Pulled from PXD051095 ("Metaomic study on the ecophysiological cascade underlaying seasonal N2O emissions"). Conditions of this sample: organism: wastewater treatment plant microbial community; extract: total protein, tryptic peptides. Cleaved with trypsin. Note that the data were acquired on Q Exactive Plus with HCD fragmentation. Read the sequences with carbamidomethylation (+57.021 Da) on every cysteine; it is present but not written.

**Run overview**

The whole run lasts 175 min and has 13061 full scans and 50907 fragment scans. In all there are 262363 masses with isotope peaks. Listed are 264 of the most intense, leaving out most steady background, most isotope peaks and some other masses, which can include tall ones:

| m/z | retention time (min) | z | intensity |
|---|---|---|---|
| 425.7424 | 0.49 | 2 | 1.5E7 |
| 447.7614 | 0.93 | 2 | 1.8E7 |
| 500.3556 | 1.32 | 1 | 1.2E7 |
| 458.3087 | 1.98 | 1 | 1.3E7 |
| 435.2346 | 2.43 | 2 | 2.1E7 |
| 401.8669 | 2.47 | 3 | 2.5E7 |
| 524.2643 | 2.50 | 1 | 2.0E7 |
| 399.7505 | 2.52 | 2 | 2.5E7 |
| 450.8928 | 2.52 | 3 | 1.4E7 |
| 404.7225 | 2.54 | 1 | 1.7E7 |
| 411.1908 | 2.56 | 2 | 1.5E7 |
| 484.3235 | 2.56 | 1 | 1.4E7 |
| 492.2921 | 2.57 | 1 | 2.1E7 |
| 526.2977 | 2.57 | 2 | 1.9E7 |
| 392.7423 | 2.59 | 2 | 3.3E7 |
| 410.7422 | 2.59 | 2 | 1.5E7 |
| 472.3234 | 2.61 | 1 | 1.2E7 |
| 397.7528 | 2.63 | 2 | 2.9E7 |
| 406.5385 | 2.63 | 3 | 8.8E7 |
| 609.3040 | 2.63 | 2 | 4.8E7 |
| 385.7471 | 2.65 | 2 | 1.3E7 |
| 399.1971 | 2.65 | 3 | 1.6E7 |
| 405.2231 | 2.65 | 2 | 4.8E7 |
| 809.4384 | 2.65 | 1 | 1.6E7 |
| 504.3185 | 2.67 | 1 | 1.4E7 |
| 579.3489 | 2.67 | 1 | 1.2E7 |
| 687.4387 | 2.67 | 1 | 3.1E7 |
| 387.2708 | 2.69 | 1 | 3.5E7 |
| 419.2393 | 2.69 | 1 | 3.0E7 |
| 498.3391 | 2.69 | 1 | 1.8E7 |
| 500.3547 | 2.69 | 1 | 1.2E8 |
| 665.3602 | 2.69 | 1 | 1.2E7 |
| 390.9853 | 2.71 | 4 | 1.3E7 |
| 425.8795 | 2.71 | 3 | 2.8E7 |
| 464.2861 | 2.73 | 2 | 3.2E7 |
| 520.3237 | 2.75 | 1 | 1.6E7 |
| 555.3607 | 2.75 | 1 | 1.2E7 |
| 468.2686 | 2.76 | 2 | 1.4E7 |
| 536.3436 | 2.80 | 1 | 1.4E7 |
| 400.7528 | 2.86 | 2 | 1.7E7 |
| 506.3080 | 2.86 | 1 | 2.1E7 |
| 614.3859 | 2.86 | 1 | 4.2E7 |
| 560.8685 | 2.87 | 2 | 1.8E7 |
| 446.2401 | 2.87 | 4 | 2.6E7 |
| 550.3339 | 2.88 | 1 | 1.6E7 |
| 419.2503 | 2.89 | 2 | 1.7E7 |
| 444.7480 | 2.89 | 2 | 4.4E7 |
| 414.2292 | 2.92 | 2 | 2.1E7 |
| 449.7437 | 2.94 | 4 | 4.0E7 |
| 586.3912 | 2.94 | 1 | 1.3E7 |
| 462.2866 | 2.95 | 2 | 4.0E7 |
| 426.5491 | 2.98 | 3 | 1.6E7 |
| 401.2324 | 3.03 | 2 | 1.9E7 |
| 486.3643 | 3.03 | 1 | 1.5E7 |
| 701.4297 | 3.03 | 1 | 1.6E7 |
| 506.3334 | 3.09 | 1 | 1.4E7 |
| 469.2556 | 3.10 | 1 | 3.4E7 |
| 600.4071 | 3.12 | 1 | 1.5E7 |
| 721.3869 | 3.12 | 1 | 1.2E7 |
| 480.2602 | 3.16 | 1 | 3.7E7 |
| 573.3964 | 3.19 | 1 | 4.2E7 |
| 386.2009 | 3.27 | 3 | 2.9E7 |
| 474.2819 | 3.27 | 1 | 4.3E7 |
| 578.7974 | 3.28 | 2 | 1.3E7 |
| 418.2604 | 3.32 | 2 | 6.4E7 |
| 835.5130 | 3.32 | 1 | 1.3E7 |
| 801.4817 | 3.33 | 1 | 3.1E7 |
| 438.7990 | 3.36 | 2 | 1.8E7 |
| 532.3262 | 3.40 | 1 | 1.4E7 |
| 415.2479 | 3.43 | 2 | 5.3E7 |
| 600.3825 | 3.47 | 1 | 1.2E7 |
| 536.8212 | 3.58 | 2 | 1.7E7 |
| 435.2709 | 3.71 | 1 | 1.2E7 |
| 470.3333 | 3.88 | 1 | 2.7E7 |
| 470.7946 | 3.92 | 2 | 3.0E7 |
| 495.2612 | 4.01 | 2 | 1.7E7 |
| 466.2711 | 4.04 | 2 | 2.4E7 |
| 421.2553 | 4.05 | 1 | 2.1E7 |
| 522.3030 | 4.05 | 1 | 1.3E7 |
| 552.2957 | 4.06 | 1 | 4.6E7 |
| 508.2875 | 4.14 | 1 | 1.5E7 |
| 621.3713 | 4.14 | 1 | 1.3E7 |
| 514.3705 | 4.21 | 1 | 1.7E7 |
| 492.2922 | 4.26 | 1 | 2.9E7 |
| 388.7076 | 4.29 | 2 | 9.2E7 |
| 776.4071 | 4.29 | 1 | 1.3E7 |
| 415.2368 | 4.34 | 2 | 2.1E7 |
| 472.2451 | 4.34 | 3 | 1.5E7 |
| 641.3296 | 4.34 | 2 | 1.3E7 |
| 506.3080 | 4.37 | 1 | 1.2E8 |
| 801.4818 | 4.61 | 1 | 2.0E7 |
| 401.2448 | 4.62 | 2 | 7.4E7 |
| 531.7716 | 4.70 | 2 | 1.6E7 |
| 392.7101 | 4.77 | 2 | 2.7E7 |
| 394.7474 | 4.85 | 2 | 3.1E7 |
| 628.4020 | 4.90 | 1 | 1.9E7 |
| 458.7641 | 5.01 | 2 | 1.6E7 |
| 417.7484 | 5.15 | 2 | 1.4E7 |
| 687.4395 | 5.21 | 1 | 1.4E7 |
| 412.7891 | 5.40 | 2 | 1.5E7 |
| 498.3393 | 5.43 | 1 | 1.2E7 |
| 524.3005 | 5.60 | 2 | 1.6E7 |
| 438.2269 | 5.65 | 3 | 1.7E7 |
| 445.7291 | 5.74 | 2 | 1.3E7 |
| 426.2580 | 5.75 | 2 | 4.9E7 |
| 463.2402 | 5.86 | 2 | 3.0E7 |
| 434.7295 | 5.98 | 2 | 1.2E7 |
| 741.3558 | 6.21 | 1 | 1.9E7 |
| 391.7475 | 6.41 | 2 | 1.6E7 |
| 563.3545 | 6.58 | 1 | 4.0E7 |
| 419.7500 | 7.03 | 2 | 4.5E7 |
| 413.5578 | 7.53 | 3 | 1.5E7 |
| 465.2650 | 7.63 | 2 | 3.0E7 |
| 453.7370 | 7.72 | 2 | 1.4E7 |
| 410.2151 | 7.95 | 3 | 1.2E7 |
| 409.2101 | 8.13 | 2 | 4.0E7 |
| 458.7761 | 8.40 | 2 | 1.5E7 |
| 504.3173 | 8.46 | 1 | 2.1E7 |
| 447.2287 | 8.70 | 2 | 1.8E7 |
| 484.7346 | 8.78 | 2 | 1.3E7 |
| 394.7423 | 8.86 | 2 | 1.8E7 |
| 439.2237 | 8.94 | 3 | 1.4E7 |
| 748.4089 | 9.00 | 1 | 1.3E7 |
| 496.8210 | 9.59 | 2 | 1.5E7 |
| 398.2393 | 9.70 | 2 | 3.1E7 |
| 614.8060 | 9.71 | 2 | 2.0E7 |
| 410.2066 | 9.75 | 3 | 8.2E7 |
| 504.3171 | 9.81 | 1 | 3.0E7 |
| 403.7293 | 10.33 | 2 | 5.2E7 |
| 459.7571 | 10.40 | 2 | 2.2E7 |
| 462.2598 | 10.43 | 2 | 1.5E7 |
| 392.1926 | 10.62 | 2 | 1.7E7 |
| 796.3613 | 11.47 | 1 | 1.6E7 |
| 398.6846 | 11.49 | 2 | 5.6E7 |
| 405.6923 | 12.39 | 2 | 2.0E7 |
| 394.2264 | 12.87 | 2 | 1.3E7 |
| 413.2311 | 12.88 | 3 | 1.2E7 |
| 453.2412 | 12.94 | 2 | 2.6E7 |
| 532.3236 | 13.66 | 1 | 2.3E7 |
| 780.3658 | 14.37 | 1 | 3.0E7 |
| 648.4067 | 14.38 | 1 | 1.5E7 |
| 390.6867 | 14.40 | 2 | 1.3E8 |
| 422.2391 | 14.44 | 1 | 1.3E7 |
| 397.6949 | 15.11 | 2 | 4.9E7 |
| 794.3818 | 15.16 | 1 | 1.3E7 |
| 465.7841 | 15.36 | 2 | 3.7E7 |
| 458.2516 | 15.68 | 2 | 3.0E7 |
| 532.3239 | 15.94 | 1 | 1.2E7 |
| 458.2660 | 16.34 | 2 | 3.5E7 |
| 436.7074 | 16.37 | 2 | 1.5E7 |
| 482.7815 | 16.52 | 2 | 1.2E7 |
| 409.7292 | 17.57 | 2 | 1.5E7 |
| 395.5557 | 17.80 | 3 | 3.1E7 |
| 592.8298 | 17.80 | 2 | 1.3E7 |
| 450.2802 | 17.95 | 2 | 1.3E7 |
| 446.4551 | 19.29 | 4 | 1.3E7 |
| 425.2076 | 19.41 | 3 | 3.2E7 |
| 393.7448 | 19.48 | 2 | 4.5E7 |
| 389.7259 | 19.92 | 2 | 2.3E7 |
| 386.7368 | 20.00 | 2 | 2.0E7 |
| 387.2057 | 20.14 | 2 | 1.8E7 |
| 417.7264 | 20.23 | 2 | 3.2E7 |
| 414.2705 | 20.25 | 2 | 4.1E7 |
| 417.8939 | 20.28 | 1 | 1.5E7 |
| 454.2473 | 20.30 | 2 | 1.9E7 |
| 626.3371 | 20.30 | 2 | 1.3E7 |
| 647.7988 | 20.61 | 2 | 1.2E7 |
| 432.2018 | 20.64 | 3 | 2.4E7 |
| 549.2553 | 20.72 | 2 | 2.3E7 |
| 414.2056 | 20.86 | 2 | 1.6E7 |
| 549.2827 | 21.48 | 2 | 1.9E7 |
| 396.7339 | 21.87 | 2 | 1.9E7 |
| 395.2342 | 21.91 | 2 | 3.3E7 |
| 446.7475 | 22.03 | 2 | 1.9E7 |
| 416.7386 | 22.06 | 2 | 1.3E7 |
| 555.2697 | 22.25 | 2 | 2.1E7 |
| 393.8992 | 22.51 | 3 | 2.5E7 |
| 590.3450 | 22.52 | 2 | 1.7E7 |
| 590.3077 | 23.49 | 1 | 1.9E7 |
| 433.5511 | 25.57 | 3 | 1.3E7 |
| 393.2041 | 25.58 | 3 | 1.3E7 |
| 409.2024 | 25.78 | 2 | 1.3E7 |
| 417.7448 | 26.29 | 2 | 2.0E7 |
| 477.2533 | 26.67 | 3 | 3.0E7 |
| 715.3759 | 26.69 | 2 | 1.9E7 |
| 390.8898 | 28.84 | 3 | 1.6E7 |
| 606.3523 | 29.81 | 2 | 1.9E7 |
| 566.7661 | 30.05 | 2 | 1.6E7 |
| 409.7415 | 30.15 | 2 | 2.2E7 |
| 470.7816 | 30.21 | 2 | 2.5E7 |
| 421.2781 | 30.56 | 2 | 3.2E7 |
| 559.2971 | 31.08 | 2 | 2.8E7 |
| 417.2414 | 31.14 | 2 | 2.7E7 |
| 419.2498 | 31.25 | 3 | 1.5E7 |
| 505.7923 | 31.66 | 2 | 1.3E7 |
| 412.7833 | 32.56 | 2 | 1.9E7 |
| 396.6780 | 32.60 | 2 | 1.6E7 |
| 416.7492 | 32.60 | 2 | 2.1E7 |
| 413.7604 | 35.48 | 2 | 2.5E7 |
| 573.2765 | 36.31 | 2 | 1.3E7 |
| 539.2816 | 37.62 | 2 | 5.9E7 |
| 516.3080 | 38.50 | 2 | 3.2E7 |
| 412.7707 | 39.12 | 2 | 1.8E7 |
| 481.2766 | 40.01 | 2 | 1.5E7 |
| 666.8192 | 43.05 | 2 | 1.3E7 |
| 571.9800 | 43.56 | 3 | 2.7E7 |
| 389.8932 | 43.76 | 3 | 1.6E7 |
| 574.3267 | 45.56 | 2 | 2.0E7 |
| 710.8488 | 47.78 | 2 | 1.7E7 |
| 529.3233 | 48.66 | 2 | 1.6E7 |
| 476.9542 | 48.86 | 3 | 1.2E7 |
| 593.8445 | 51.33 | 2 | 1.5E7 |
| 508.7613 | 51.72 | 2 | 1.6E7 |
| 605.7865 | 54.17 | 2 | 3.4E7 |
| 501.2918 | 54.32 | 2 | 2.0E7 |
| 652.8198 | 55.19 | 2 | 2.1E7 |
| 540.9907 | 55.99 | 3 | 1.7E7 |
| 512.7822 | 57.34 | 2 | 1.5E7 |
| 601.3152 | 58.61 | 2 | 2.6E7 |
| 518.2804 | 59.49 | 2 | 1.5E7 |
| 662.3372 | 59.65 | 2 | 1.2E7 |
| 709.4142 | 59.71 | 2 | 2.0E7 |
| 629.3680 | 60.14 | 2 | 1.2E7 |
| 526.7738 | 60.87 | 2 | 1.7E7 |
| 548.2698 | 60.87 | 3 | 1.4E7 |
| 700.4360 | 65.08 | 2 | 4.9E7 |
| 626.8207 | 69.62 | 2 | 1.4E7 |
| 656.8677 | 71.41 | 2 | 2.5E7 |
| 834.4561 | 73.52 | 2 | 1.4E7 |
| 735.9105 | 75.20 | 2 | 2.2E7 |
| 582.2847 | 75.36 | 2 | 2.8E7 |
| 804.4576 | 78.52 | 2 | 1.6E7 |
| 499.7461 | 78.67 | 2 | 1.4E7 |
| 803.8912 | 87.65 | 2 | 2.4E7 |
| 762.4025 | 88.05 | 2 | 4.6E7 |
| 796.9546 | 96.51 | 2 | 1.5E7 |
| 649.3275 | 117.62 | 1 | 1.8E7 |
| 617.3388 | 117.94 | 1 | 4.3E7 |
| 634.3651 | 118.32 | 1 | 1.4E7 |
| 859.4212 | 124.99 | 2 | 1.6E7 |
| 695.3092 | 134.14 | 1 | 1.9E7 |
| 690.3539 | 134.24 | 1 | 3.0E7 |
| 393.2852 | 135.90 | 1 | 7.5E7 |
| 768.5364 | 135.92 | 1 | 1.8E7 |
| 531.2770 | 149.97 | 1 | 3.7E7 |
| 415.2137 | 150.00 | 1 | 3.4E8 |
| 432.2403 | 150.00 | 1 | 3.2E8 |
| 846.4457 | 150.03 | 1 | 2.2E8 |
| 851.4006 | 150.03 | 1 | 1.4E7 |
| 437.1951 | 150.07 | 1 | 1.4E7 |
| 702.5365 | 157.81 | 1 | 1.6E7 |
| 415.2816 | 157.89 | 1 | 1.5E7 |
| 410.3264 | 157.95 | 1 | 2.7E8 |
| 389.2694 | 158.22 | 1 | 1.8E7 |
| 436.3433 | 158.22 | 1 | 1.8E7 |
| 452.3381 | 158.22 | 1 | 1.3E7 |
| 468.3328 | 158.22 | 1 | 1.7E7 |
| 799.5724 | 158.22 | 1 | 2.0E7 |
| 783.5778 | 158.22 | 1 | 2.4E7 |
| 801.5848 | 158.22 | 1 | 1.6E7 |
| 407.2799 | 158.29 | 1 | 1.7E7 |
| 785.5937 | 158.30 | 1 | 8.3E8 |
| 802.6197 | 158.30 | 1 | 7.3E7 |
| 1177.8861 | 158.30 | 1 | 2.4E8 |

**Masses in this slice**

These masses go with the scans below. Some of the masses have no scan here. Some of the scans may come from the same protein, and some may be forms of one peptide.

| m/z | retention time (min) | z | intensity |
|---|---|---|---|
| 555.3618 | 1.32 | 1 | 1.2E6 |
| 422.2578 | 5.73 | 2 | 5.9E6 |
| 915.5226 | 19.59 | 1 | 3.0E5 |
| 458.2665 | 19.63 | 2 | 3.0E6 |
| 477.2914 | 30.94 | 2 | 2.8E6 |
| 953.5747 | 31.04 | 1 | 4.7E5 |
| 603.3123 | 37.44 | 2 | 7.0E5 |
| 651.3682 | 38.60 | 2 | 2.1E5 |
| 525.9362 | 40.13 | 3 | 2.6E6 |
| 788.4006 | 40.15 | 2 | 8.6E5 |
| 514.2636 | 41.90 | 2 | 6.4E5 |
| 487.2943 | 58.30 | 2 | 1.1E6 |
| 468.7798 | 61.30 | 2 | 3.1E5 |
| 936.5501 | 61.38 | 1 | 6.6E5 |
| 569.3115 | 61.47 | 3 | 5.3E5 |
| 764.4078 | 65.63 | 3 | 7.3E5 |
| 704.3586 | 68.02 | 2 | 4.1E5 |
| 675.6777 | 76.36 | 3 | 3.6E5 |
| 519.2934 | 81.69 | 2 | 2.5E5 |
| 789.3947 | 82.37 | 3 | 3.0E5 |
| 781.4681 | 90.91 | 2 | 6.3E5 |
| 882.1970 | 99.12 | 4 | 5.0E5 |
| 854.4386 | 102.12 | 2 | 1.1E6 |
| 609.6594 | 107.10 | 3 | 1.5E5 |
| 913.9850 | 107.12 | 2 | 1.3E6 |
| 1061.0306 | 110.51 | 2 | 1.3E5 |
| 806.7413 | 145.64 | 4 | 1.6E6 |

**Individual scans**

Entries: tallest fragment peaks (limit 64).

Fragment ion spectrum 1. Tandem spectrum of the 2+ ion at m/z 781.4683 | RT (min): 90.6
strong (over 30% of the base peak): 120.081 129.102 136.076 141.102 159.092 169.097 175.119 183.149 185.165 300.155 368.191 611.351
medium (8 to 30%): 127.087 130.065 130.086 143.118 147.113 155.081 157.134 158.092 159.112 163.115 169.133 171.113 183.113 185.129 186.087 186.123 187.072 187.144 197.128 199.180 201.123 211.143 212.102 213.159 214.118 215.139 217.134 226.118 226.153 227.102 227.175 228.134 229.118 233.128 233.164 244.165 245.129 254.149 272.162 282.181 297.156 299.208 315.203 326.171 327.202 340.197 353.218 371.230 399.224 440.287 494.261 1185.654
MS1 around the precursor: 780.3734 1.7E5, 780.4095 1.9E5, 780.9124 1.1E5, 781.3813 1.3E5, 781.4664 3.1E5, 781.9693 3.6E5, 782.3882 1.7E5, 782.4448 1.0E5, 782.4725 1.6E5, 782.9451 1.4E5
Top candidate: ADLVIGGVLIPGAAAPK
Match confidence: high
From: Alanine dehydrogenase (ACCUM_3583, A0A5S4EP28, Candidatus Accumulibacter)
Marked peaks:
ion	m/z
y1 +K	147.11
y2 +P	244.17
y3 +A	315.20
y7	611.35
b2 +AD	187.07
b3 +L	300.16
b4 +V	399.22
y1-H2O	129.10
y1-NH3	130.09
y2-H2O	226.15
a3	272.16
a4	371.23
GGV internal	214.12
PGA internal	226.12
IGG internal	228.13
PGAA internal	297.16
VIGG internal	327.20
PGAAA internal	368.19

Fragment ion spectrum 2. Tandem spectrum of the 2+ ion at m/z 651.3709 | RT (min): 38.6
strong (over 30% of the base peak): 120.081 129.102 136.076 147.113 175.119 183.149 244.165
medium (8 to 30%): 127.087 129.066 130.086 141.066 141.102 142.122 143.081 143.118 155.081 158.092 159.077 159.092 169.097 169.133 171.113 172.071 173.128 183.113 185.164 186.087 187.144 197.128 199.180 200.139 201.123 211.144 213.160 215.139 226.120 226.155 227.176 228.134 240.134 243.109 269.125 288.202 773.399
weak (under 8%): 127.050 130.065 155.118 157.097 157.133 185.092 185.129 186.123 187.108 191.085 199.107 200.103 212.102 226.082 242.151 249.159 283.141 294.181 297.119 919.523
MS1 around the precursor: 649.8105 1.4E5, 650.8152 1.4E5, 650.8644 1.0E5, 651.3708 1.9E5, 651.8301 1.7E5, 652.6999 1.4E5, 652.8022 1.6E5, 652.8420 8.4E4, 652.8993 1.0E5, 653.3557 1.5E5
Top candidate: GNPIKIEGTFPK isolated at M+1
Match confidence: low
From: Thiol peroxidase (tpx, A0A285BWB7, Nitrosomonas ureae), if the peptide is right
Marked peaks:
ion	m/z
y1 +K	147.11
y2 +P	244.17
y8	919.52
b2 +GN	172.07
b3 +P	269.13
y1-H2O	129.10
y1-NH3	130.09
y2-H2O	226.16
immonium F	120.08

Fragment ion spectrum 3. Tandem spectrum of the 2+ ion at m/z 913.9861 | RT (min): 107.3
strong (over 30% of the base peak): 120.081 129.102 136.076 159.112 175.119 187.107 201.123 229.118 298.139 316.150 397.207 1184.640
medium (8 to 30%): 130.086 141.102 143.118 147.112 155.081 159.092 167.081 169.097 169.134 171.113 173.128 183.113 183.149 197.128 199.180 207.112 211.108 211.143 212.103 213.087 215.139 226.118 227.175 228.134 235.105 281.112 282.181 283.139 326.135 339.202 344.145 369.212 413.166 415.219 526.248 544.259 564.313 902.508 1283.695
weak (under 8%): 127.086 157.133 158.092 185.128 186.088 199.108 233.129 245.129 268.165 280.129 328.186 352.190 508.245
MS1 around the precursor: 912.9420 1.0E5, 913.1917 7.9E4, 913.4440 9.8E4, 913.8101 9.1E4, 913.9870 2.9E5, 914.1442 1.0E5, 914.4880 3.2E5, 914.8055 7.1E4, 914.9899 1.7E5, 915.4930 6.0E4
Top candidate: DLSVEVPNAPQIFLER
Match confidence: very high
From: Protein-export protein SecB (secB, A0A5S4EMZ9, Candidatus Accumulibacter)
Marked peaks:
ion	m/z
y1 +R	175.12
y4 +FLE	564.31
y7 +PQI	902.51
y10 +PNA	1184.64
b2 +DL	229.12
b3 +S	316.15
b4 +V	415.22
b5 +E	544.26
y1-NH3	158.09
b2-H2O	211.11
b3-H2O	298.14
b4-H2O	397.21
b5-H2O	526.25
a2	201.12
AP-CO internal	141.10
SV-CO internal	159.11
AP internal	169.10
VP-CO internal	169.13
NA internal	186.09
SV internal	187.11
VP internal	197.13
PN internal	212.10
PQ internal	226.12
PNA internal	283.14
VEV internal	328.19
PQI internal	339.20
immonium F	120.08

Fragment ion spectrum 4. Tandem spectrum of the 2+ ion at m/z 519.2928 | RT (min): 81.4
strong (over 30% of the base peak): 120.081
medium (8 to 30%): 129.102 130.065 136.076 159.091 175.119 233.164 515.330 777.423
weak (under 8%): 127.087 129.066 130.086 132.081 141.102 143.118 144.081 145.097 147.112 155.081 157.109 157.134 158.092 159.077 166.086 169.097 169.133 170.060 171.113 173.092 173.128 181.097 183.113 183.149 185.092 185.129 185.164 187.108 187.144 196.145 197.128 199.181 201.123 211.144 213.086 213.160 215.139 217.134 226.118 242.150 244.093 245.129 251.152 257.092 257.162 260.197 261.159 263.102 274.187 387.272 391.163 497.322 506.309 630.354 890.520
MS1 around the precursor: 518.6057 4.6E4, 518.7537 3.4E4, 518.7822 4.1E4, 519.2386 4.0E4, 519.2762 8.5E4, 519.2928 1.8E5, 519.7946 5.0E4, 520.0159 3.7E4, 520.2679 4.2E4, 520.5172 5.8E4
Top candidate: FLFDQIVR
Match confidence: very high
From: ADP-L-glycero-D-manno-heptose-6-epimerase (rfaD, A0A6A7RVG6, Candidatus Accumulibacter)
Marked peaks:
ion	m/z
y1 +R	175.12
y2 +V	274.19
y3 +I	387.27
y4 +Q	515.33
y5 +D	630.35
y6 +F	777.42
y7 +L	890.52
b2 +FL	261.16
y1-H2O	157.11
y1-NH3	158.09
y2-NH3	257.16
y4-H2O	497.32
a2	233.16
IV-CO internal	185.16
IV internal	213.16
QI internal	242.15
DQ internal	244.09
FD internal	263.10
FDQ internal	391.16
immonium F	120.08

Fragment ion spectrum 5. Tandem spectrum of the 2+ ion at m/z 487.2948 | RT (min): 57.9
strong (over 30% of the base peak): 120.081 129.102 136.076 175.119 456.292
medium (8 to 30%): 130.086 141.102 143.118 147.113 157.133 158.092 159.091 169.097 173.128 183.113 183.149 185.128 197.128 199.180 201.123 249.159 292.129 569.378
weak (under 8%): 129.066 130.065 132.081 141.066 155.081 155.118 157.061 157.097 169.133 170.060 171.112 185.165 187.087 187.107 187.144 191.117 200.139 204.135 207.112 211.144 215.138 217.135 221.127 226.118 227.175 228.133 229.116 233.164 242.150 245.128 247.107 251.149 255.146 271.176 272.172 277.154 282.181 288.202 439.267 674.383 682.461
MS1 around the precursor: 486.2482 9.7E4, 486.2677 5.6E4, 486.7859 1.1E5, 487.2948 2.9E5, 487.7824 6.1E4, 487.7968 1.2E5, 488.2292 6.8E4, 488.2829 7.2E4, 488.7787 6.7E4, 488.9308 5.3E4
Top candidate: AGYLLPALR
Match confidence: high
From: Acetyl-CoA C-acetyltransferase (AAW31_08480, A0A0F7KGB8, Nitrosomonas communis)
Marked peaks:
ion	m/z
y1 +R	175.12
y2 +L	288.20
y4 +PA	456.29
y5 +L	569.38
y6 +L	682.46
b2 +AG	129.07
b3 +Y	292.13
y1-NH3	158.09
y2-NH3	271.18
y4-NH3	439.27
LPA internal	282.18
immonium Y	136.08

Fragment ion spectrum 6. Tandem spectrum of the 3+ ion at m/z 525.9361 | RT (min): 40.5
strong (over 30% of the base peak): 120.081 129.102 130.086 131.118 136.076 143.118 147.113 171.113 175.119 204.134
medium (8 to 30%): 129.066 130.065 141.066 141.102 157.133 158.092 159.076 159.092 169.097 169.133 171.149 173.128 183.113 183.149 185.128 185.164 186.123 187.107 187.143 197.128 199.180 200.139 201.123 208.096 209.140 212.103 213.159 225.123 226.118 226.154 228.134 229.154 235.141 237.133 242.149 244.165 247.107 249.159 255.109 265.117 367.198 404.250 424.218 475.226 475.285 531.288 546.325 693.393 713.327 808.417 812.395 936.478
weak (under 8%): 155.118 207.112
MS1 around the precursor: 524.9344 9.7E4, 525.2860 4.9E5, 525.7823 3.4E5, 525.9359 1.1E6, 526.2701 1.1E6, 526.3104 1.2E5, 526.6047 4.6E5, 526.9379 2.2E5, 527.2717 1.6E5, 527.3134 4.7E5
Top candidate: LQGASGIHVGTMGYGK
Match confidence: high
From: Ribulose bisphosphate carboxylase (E4Q23_04245, A0ABX1TS07, Candidatus Accumulibacter)
Marked peaks:
ion	m/z
y1 +K	147.11
y2 +G	204.13
y3 +Y	367.20
y4 +G	424.22
y7 +GTM	713.33
y8 +V	812.40
y9²⁺ +H	475.23
b2 +LQ	242.15
y1-H2O	129.10
y1-NH3	130.09
y2-H2O	186.12
y2-NH3	187.11
b2-NH3	225.12
immonium Y	136.08

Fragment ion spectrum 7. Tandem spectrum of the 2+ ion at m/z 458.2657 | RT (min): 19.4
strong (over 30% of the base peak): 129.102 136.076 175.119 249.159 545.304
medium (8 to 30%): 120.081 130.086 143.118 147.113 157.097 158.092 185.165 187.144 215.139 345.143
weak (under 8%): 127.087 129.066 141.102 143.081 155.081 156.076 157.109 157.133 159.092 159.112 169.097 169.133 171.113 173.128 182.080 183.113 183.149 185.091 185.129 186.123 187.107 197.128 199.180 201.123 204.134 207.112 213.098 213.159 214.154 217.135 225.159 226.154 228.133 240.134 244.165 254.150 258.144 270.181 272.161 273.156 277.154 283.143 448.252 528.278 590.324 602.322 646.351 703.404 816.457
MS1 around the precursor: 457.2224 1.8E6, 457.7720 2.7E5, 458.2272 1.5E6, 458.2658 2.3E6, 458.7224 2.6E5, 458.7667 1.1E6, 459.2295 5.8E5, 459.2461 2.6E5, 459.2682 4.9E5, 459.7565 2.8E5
Top candidate: VGLTPSSVR
Match confidence: very high
From: Alanine dehydrogenase (ACCUM_3583, A0A5S4EP28, Candidatus Accumulibacter)
Marked peaks:
ion	m/z
y1 +R	175.12
y4 +SSV	448.25
y5 +P	545.30
y5²⁺	273.16
y6 +T	646.35
y8 +GL	816.46
b2 +VG	157.10
b3 +L	270.18
y1-H2O	157.11
y1-NH3	158.09
y5-NH3	528.28
a2	129.10
GLT-H2O internal	254.15
GLT internal	272.16

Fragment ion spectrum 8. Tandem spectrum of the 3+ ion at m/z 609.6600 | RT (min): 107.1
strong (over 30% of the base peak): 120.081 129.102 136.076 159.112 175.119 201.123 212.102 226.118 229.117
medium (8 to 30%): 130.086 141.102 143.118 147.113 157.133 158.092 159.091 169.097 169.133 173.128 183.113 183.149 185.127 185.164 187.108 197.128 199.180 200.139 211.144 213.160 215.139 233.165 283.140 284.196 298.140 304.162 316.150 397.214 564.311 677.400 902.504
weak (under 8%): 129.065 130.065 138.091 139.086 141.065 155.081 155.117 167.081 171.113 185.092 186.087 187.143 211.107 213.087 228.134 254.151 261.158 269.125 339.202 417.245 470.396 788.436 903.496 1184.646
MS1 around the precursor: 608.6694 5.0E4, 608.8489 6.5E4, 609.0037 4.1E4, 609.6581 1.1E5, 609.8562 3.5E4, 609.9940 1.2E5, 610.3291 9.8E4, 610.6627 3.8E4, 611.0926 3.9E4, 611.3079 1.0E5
The same neutral mass as scan 3, in a different charge state and at about the same time. The peaks in common include scan 3's b2, b3, y1, y4, y7 and y10.
Top candidate: DLSVEVPNAPQIFLER
Match confidence: very high
From: Protein-export protein SecB (secB, A0A5S4EMZ9, Candidatus Accumulibacter)
Marked peaks:
ion	m/z
y1 +R	175.12
y2 +E	304.16
y3 +L	417.25
y4 +F	564.31
y5 +I	677.40
y5²⁺	339.20
y7 +PQ	902.50
y10 +PNA	1184.65
b2 +DL	229.12
b3 +S	316.15
y1-NH3	158.09
y6-NH3	788.44
b2-H2O	211.11
b3-H2O	298.14
b4-H2O	397.21
a2	201.12
AP-CO internal	141.10
SV-CO internal	159.11
AP internal	169.10
VP-CO internal	169.13
NA internal	186.09
SV internal	187.11
VP internal	197.13
PN internal	212.10
PQ internal	226.12
IF-CO internal	233.17
IF internal	261.16
PNA internal	283.14
immonium F	120.08

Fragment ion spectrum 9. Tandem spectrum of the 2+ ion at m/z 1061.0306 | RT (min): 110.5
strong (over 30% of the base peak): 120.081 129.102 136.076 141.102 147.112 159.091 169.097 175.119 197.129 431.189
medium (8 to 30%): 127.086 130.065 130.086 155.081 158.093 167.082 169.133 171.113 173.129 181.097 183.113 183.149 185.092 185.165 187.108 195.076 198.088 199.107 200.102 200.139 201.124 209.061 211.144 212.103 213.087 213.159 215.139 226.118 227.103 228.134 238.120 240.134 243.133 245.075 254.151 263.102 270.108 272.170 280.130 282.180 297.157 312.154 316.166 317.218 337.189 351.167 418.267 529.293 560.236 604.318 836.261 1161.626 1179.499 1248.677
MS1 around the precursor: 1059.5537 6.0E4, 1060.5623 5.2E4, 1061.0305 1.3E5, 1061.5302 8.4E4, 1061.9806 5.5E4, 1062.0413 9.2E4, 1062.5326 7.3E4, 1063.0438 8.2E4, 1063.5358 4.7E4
Top candidate: EAPAFDELSASTELLETGIK
Match confidence: moderate
From: ATP synthase subunit beta (atpD, A0A285BZF5, Nitrosomonas ureae), if the peptide is right
Marked peaks:
ion	m/z
y1 +K	147.11
y3 +GI	317.22
y4 +T	418.27
y11	1161.63
y12 +S	1248.68
y1-H2O	129.10
y1-NH3	130.09
y5-H2O	529.29
b3-H2O	280.13
b4-H2O	351.17
APA internal	240.13
PAF internal	316.17
PAFD internal	431.19
PAFDE internal	560.24
immonium F	120.08

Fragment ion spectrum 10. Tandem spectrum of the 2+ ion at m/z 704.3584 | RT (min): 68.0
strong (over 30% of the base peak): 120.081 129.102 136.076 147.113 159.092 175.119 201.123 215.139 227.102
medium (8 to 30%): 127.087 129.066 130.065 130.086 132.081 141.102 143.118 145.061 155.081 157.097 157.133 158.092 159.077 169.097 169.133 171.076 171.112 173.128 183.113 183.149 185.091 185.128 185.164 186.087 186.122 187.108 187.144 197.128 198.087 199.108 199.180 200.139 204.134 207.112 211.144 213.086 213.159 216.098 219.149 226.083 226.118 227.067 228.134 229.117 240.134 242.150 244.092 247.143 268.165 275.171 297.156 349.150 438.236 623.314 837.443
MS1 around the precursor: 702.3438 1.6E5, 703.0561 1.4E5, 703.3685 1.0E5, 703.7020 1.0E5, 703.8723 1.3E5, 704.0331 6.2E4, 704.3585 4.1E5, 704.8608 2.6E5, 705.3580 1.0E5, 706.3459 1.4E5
Top candidate: DLQDVTLANYAGK
Match confidence: very high
From: Thiol peroxidase (tpx, A0A285BWB7, Nitrosomonas ureae)
Marked peaks:
ion	m/z
y1 +K	147.11
y2 +G	204.13
y3 +A	275.17
y4 +Y	438.24
y6 +AN	623.31
y8 +TL	837.44
b2 +DL	229.12
y1-H2O	129.10
y1-NH3	130.09
y2-H2O	186.12
y2-NH3	187.11
a2	201.12
ANY internal	349.15
immonium Y	136.08

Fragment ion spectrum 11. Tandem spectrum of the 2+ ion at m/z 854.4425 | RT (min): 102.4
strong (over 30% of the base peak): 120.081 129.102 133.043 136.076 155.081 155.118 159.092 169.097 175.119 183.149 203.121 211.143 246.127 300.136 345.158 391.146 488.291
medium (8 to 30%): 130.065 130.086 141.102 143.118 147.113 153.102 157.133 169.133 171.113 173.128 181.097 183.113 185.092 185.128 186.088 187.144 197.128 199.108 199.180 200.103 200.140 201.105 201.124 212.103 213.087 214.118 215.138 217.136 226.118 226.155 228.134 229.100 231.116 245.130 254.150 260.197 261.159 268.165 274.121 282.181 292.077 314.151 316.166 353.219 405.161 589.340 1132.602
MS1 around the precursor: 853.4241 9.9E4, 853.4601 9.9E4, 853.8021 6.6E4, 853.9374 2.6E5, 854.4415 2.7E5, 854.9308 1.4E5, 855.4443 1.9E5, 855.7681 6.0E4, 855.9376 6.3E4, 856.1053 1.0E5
Top candidate: VMCIAPGIFETPMLK isolated at M+1
Match confidence: high
From: 3-hydroxyacyl-CoA dehydrogenase (CRU78_14050, A0A6A7RXC0, Candidatus Accumulibacter)
Marked peaks:
ion	m/z
y1 +K	147.11
y2 +L	260.20
y4 +PM	488.29
y5 +T	589.34
y10	1132.60
b2 +VM	231.12
b3 +C	391.15
y1-H2O	129.10
y1-NH3	130.09
a2	203.12
immonium F	120.08
immonium C(cam)	133.04

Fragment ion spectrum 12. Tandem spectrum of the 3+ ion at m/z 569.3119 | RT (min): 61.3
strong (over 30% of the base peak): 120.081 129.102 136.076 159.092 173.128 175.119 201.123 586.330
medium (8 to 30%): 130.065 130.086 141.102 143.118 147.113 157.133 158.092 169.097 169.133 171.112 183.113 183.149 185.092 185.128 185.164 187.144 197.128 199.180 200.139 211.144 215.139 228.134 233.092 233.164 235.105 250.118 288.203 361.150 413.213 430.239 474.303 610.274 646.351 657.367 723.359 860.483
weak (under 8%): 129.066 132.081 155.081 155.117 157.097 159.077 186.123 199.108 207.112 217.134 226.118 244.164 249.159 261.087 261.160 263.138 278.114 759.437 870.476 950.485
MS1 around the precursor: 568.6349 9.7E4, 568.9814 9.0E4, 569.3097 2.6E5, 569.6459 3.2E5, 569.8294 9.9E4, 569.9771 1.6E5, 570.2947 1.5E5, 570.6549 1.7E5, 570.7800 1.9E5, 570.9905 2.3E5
Top candidate: AHGGMGVLLGGVAGVPSAR
Match confidence: high
From: Alanine dehydrogenase (ACCUM_3583, A0A5S4EP28, Candidatus Accumulibacter)
Marked peaks:
ion	m/z
y1 +R	175.12
y4 +PSA	430.24
y6 +GV	586.33
y7 +A	657.37
y10 +GGV	870.48
b7	610.27
b8 +L	723.36
b11 +LGG	950.49
y1-NH3	158.09
y4-NH3	413.21
y4-NH3²⁺	207.11
LGG internal	228.13

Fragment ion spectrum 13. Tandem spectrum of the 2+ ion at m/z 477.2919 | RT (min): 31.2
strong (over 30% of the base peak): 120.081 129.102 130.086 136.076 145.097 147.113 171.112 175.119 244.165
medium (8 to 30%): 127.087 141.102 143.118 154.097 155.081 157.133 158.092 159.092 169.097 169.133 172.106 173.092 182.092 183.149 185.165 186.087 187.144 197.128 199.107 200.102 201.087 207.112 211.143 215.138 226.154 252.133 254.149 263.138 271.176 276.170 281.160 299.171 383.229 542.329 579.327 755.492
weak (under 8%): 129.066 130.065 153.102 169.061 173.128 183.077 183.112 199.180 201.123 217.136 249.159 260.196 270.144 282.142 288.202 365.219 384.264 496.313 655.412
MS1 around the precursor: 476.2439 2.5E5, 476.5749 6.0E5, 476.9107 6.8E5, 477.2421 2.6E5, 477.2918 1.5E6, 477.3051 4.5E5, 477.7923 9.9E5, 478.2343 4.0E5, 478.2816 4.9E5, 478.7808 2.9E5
Top candidate: QAVLGAGLPK
Match confidence: very high
From: Acetyl-CoA acetyltransferase (thlA, A0A080LR27, Candidatus Accumulibacter)
Marked peaks:
ion	m/z
y1 +K	147.11
y2 +P	244.17
y6	542.33
y7 +L	655.41
b2 +QA	200.10
b3 +V	299.17
y1-H2O	129.10
y1-NH3	130.09
y2-H2O	226.15
b2-H2O	182.09
b2-NH3	183.08
b3-H2O	281.16
b3-NH3	282.14
b7-H2O	579.33
a2	172.11
a3	271.18
GAG internal	186.09

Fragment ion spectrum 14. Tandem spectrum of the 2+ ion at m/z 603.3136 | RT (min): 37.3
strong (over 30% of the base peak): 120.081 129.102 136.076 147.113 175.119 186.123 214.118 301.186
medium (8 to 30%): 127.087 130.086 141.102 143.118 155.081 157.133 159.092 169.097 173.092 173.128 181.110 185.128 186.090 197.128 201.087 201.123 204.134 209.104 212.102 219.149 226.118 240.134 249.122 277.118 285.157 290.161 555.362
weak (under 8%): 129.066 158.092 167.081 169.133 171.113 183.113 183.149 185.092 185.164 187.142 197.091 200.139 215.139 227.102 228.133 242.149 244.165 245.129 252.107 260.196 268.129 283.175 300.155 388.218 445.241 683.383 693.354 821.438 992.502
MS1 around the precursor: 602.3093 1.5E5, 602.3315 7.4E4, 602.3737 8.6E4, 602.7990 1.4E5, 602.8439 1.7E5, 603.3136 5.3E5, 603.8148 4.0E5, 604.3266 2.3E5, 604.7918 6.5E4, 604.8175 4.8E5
Top candidate: NVAEVFTGSPGK
Match confidence: very high
From: ATP synthase subunit beta (atpD, A0A285BZF5, Nitrosomonas ureae)
Marked peaks:
ion	m/z
y1 +K	147.11
y2 +G	204.13
y3 +P	301.19
y4 +S	388.22
y5 +G	445.24
y7 +FT	693.35
y10 +AEV	992.50
b2 +NV	214.12
b3 +A	285.16
y1-H2O	129.10
y1-NH3	130.09
y3-H2O	283.18
b2-NH3	197.09
b3-NH3	268.13
a2	186.12
VAE internal	300.16
immonium F	120.08

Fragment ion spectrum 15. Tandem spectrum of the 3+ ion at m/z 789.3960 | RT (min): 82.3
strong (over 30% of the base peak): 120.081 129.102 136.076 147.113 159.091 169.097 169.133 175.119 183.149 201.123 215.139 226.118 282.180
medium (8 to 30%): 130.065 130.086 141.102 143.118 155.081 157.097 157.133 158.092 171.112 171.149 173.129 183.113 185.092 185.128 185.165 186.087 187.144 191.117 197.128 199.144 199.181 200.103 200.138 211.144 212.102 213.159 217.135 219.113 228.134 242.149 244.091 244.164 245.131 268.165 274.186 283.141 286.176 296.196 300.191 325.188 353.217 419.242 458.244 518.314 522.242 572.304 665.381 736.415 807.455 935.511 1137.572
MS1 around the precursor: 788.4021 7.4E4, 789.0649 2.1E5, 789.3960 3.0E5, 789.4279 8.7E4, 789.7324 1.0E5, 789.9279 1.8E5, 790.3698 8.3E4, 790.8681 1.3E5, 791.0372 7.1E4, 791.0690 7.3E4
Top candidate: KDGAVTPANSSSISDGAAAFVLMR isolated at M+1
Match confidence: moderate
Close rivals: KDGAVTPAN(+0.98)SSSISDGAAAFVLMR (very low)
From: Acetyl-CoA acetyltransferase (thlA, A0A080LR27, Candidatus Accumulibacter)
Marked peaks for the leading candidate:
ion	m/z
y1 +R	175.12
y3 +LM	419.24
y4 +V	518.31
y5 +F	665.38
y6 +A	736.42
y7 +A	807.46
y9 +GA	935.51
y11 +SD	1137.57
b6	572.30
y1-NH3	158.09
b2-H2O	226.12
b3-H2O	283.14
GAA internal	200.10
GAV internal	228.13
DGA internal	244.09
immonium F	120.08

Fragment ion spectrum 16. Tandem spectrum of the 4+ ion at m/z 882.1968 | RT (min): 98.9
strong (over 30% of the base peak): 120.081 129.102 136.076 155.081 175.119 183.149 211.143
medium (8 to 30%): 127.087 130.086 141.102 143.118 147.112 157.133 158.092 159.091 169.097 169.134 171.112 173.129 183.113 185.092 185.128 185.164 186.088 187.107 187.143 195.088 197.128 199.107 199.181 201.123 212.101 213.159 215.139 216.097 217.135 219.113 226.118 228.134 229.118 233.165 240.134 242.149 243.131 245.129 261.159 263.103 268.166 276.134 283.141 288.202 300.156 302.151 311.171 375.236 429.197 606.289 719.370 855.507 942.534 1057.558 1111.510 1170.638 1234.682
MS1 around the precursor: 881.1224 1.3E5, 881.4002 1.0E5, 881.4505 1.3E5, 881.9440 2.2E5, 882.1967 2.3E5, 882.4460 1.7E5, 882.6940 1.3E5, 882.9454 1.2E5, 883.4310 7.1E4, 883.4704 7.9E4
Top candidate: LPGFFANLGHGNVINTSGGGSYGHIDSPAAGAISLR isolated at M+1
Match confidence: moderate
Close rivals: LPGFFANLGHGN(+0.98)VINTSGGGSYGHIDSPAAGAISLR (very low); LPGFFANLGHGNVIN(+0.98)TSGGGSYGHIDSPAAGAISLR (very low); LPGFFAN(+0.98)LGHGNVINTSGGGSYGHIDSPAAGAISLR (very low)
From: Ribulose bisphosphate carboxylase (E4Q23_04245, A0ABX1TS07, Candidatus Accumulibacter)
Marked peaks for the leading candidate:
ion	m/z
y1 +R	175.12
y2 +L	288.20
y3 +S	375.24
y9	855.51
y10 +S	942.53
y11 +D	1057.56
y12 +I	1170.64
b2 +LP	211.14
b3 +G	268.17
y1-NH3	158.09
a2	183.15
PAA internal	240.13
GAI internal	242.15
PGF internal	302.15
immonium F	120.08
immonium Y	136.08

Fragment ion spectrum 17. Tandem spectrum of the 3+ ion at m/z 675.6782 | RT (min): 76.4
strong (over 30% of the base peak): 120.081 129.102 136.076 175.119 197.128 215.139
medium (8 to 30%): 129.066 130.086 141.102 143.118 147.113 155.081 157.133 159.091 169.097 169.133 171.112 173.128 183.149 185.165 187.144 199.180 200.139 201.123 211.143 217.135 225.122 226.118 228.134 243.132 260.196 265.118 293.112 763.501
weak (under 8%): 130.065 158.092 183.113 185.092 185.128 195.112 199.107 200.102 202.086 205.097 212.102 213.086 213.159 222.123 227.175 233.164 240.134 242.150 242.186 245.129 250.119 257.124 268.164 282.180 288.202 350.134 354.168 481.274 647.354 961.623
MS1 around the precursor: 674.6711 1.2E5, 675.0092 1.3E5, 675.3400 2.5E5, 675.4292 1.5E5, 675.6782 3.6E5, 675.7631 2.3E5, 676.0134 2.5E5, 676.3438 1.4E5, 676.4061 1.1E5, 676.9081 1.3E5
Top candidate: EIELKDKFENMGAQMLK isolated at M+1
Match confidence: high
From: Chaperonin GroEL (groEL, A0A285C1H2, Nitrosomonas ureae)
Marked peaks:
ion	m/z
y1 +K	147.11
y2 +L	260.20
y6	647.35
b2 +EI	243.13
y1-H2O	129.10
y1-NH3	130.09
y2-H2O	242.19
b2-H2O	225.12
b3-H2O	354.17
a2	215.14
GAQ internal	257.12
immonium F	120.08

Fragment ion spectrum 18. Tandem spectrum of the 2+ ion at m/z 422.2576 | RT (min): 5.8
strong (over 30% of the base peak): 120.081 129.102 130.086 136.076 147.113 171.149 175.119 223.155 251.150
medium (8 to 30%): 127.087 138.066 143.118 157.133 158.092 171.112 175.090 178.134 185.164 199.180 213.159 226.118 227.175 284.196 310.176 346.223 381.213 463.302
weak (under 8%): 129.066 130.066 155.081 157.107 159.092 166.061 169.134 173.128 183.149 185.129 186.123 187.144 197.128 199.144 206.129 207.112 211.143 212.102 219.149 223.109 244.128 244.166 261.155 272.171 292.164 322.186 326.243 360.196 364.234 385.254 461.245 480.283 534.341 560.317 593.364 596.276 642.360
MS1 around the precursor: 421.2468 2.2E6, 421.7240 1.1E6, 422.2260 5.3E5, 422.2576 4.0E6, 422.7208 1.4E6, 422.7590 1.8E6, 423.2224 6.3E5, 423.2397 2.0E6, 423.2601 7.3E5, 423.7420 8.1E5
Top candidate: HILVAYK
Match confidence: low
Close rivals: HLLVAYK (low)
From: Ribulose bisphosphate carboxylase (E4Q23_04245, A0ABX1TS07, Candidatus Accumulibacter)
Marked peaks for the leading candidate:
ion	m/z
y1 +K	147.11
y2 +Y	310.18
y3 +A	381.21
y4 +V	480.28
y5 +L	593.36
b2 +HI	251.15
b3 +L	364.23
b4 +V	463.30
b5 +A	534.34
y1-H2O	129.10
y1-NH3	130.09
y2-H2O	292.16
b3-H2O	346.22
a2	223.16
VA-CO internal	143.12
VA internal	171.11
LV-CO internal	185.16
IL-CO internal	199.18
LV internal	213.16
IL internal	227.18
LVA internal	284.20
ILV internal	326.24
immonium Y	136.08

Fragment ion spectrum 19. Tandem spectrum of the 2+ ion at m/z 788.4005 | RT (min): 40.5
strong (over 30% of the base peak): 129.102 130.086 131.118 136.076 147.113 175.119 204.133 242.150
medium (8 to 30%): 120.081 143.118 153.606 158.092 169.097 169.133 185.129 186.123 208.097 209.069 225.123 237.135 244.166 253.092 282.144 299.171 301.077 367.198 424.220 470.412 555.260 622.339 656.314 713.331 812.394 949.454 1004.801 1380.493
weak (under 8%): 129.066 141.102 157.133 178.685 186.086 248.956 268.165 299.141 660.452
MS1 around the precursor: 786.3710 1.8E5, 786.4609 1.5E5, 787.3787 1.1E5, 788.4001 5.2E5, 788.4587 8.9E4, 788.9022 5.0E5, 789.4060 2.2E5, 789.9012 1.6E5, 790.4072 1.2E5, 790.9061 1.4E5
The same neutral mass as scan 6, in a different charge state and at about the same time. The peaks in common include scan 6's b2, y1, y2, y3, y4, y7 and y8.
Top candidate: LQGASGIHVGTMGYGK
Match confidence: very high
From: Ribulose bisphosphate carboxylase (E4Q23_04245, A0ABX1TS07, Candidatus Accumulibacter)
Marked peaks:
ion	m/z
y1 +K	147.11
y2 +G	204.13
y3 +Y	367.20
y4 +G	424.22
y5 +M	555.26
y6 +T	656.31
y7 +G	713.33
y8 +V	812.39
y9 +H	949.45
b2 +LQ	242.15
b3 +G	299.17
y1-H2O	129.10
y1-NH3	130.09
y2-H2O	186.12
b2-NH3	225.12
b3-NH3	282.14
GA internal	129.07
QG-CO internal	158.09
QG internal	186.09
HV internal	237.14
immonium Y	136.08

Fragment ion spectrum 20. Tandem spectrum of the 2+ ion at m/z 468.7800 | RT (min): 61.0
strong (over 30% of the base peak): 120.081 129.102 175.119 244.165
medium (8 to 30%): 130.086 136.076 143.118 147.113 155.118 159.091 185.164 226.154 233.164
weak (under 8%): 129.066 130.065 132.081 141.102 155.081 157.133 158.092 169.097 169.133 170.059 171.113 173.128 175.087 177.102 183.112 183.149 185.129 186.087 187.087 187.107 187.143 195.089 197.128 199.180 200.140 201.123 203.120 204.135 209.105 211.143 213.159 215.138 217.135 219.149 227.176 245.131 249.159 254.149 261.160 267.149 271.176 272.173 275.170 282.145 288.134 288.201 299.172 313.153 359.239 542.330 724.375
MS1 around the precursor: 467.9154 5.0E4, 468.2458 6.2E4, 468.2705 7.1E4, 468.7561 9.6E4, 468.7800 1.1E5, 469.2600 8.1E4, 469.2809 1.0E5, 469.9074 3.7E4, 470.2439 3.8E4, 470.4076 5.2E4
Relative to scan 13, this peptide measures about 17.02 Da lighter. The peaks in common include that scan's y1, y2 and y6. Shifted by that mass: that scan's b3 to 282.15.
Top candidate: (-17.03)-QAVLGAGLPK
Match confidence: high
From: Acetyl-CoA acetyltransferase (thlA, A0A080LR27, Candidatus Accumulibacter)
Marked peaks:
ion	m/z
y1 +K	147.11
y2 +P	244.17
y6	542.33
b3 +(-17.03)-QAV	282.15
y1-H2O	129.10
y1-NH3	130.09
y2-H2O	226.15
a2	155.08
a3	254.15

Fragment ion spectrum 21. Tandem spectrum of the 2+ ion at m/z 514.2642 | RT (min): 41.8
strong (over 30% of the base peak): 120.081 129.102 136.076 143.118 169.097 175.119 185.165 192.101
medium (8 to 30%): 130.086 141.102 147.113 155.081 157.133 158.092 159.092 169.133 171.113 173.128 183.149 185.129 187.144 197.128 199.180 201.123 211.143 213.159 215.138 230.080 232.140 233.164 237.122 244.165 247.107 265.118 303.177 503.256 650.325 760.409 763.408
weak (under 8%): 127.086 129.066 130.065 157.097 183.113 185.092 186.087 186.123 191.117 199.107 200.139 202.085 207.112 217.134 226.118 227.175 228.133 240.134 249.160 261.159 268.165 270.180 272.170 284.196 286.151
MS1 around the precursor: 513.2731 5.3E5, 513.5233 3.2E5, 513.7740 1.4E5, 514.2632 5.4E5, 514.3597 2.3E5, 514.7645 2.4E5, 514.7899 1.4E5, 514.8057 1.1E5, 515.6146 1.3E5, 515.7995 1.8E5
Top candidate: YTLFAEGAR
Match confidence: very high
From: Electron transfer flavoprotein-ubiquinone oxidoreductase (ACCUM_0339, A0A5S4F594, Candidatus Accumulibacter)
Marked peaks:
ion	m/z
y1 +R	175.12
y3 +GA	303.18
y5 +AE	503.26
y6 +F	650.33
y7 +L	763.41
b2 +YT	265.12
y1-NH3	158.09
y3-NH3	286.15
b2-H2O	247.11
a2	237.12
immonium F	120.08
immonium Y	136.08

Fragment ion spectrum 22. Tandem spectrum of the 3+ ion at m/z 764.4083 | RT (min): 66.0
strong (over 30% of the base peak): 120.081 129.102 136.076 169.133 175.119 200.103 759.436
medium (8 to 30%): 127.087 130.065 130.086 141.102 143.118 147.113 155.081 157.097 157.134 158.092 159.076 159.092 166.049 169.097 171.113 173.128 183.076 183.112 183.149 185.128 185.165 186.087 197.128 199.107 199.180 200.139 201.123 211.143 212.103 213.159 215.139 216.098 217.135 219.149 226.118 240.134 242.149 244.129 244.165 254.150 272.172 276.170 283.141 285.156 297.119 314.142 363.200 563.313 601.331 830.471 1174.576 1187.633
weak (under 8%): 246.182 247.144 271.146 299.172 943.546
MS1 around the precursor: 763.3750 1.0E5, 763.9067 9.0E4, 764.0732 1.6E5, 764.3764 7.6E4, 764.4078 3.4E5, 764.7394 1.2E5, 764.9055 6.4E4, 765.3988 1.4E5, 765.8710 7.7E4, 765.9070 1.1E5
Top candidate: AQNAVTSGVFKDEIAPVTVTSR isolated at M+1
Match confidence: high
From: Acetyl-CoA acetyltransferase (thlA, A0A080LR27, Candidatus Accumulibacter)
Marked peaks:
ion	m/z
y1 +R	175.12
y3 +TS	363.20
y5 +TV	563.31
y7 +PV	759.44
y8 +A	830.47
y9 +I	943.55
y11 +DE	1187.63
b2 +AQ	200.10
b3 +N	314.14
y1-NH3	158.09
b2-NH3	183.08
b3-NH3	297.12
SGV-H2O internal	226.12
SGV internal	244.13
NAV internal	285.16
immonium F	120.08

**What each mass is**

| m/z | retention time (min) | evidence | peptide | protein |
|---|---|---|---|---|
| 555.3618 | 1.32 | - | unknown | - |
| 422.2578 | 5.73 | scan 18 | HILVAYK (I or L uncertain) | Ribulose bisphosphate carboxylase (A0ABX1TS07) |
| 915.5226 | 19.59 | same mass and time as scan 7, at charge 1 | VGLTPSSVR | Alanine dehydrogenase (A0A5S4EP28) |
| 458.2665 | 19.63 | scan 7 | VGLTPSSVR | Alanine dehydrogenase (A0A5S4EP28) |
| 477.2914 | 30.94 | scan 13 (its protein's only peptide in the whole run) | QAVLGAGLPK | thlA (rests on one peptide) |
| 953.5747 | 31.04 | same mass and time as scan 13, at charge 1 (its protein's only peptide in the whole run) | QAVLGAGLPK | thlA (rests on one peptide) |
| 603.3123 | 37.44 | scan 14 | NVAEVFTGSPGK | atpD |
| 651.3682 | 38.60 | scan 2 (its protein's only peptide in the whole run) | GNPIKIEGTFPK isolated at M+1 (uncertain) | tpx, if the peptide is right (rests on one peptide) |
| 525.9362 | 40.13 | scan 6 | LQGASGIHVGTMGYGK | Ribulose bisphosphate carboxylase (A0ABX1TS07) |
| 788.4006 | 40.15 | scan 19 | LQGASGIHVGTMGYGK | Ribulose bisphosphate carboxylase (A0ABX1TS07) |
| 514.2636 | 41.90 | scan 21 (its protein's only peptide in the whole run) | YTLFAEGAR | Electron transfer flavoprotein-ubiquinone oxidoreductase (A0A5S4F594) (rests on one peptide) |
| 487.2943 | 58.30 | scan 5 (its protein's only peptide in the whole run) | AGYLLPALR | Acetyl-CoA C-acetyltransferase (A0A0F7KGB8) (rests on one peptide) |
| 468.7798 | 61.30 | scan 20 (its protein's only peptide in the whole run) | (-17.03)-QAVLGAGLPK | thlA (rests on one peptide) |
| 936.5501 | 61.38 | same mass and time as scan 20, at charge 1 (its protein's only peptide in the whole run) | (-17.03)-QAVLGAGLPK | thlA (rests on one peptide) |
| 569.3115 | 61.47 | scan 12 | AHGGMGVLLGGVAGVPSAR | Alanine dehydrogenase (A0A5S4EP28) |
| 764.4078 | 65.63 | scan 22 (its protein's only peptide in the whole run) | AQNAVTSGVFKDEIAPVTVTSR isolated at M+1 | thlA (rests on one peptide) |
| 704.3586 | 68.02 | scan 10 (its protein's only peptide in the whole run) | DLQDVTLANYAGK | tpx (rests on one peptide) |
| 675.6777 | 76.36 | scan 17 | EIELKDKFENMGAQMLK isolated at M+1 | groEL |
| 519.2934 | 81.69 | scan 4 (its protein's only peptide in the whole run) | FLFDQIVR | rfaD (rests on one peptide) |
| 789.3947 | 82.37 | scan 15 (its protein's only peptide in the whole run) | KDGAVTPANSSSISDGAAAFVLMR isolated at M+1 (uncertain) | thlA (rests on one peptide) |
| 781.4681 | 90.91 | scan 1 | ADLVIGGVLIPGAAAPK | Alanine dehydrogenase (A0A5S4EP28) |
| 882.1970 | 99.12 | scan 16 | LPGFFANLGHGNVINTSGGGSYGHIDSPAAGAISLR isolated at M+1 (uncertain) | Ribulose bisphosphate carboxylase (A0ABX1TS07) |
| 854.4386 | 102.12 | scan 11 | VMCIAPGIFETPMLK isolated at M+1 | 3-hydroxyacyl-CoA dehydrogenase (A0A6A7RXC0) |
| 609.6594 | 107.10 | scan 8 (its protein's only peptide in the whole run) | DLSVEVPNAPQIFLER | secB (rests on one peptide) |
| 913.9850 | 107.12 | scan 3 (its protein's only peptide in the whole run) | DLSVEVPNAPQIFLER | secB (rests on one peptide) |
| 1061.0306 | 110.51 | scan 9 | EAPAFDELSASTELLETGIK (uncertain) | atpD, if the peptide is right |
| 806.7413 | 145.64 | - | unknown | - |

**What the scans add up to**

- Scans 1, 7 and 12: 3 peptides of Alanine dehydrogenase (ACCUM_3583, A0A5S4EP28, Candidatus Accumulibacter). These scans cover residues 16-24, 152-170 and 232-248 of its 372 residues.
- Scans 6, 16, 18 and 19: 3 peptides of Ribulose bisphosphate carboxylase (E4Q23_04245, A0ABX1TS07, Candidatus Accumulibacter). These scans cover residues 23-29, 314-329 and 376-411 of its 459 residues.
- Scans 13, 15, 20 and 22: 3 peptides of Acetyl-CoA acetyltransferase (thlA, A0A080LR27, Candidatus Accumulibacter). These scans cover residues 69-78, 188-209 and 238-261 of its 393 residues.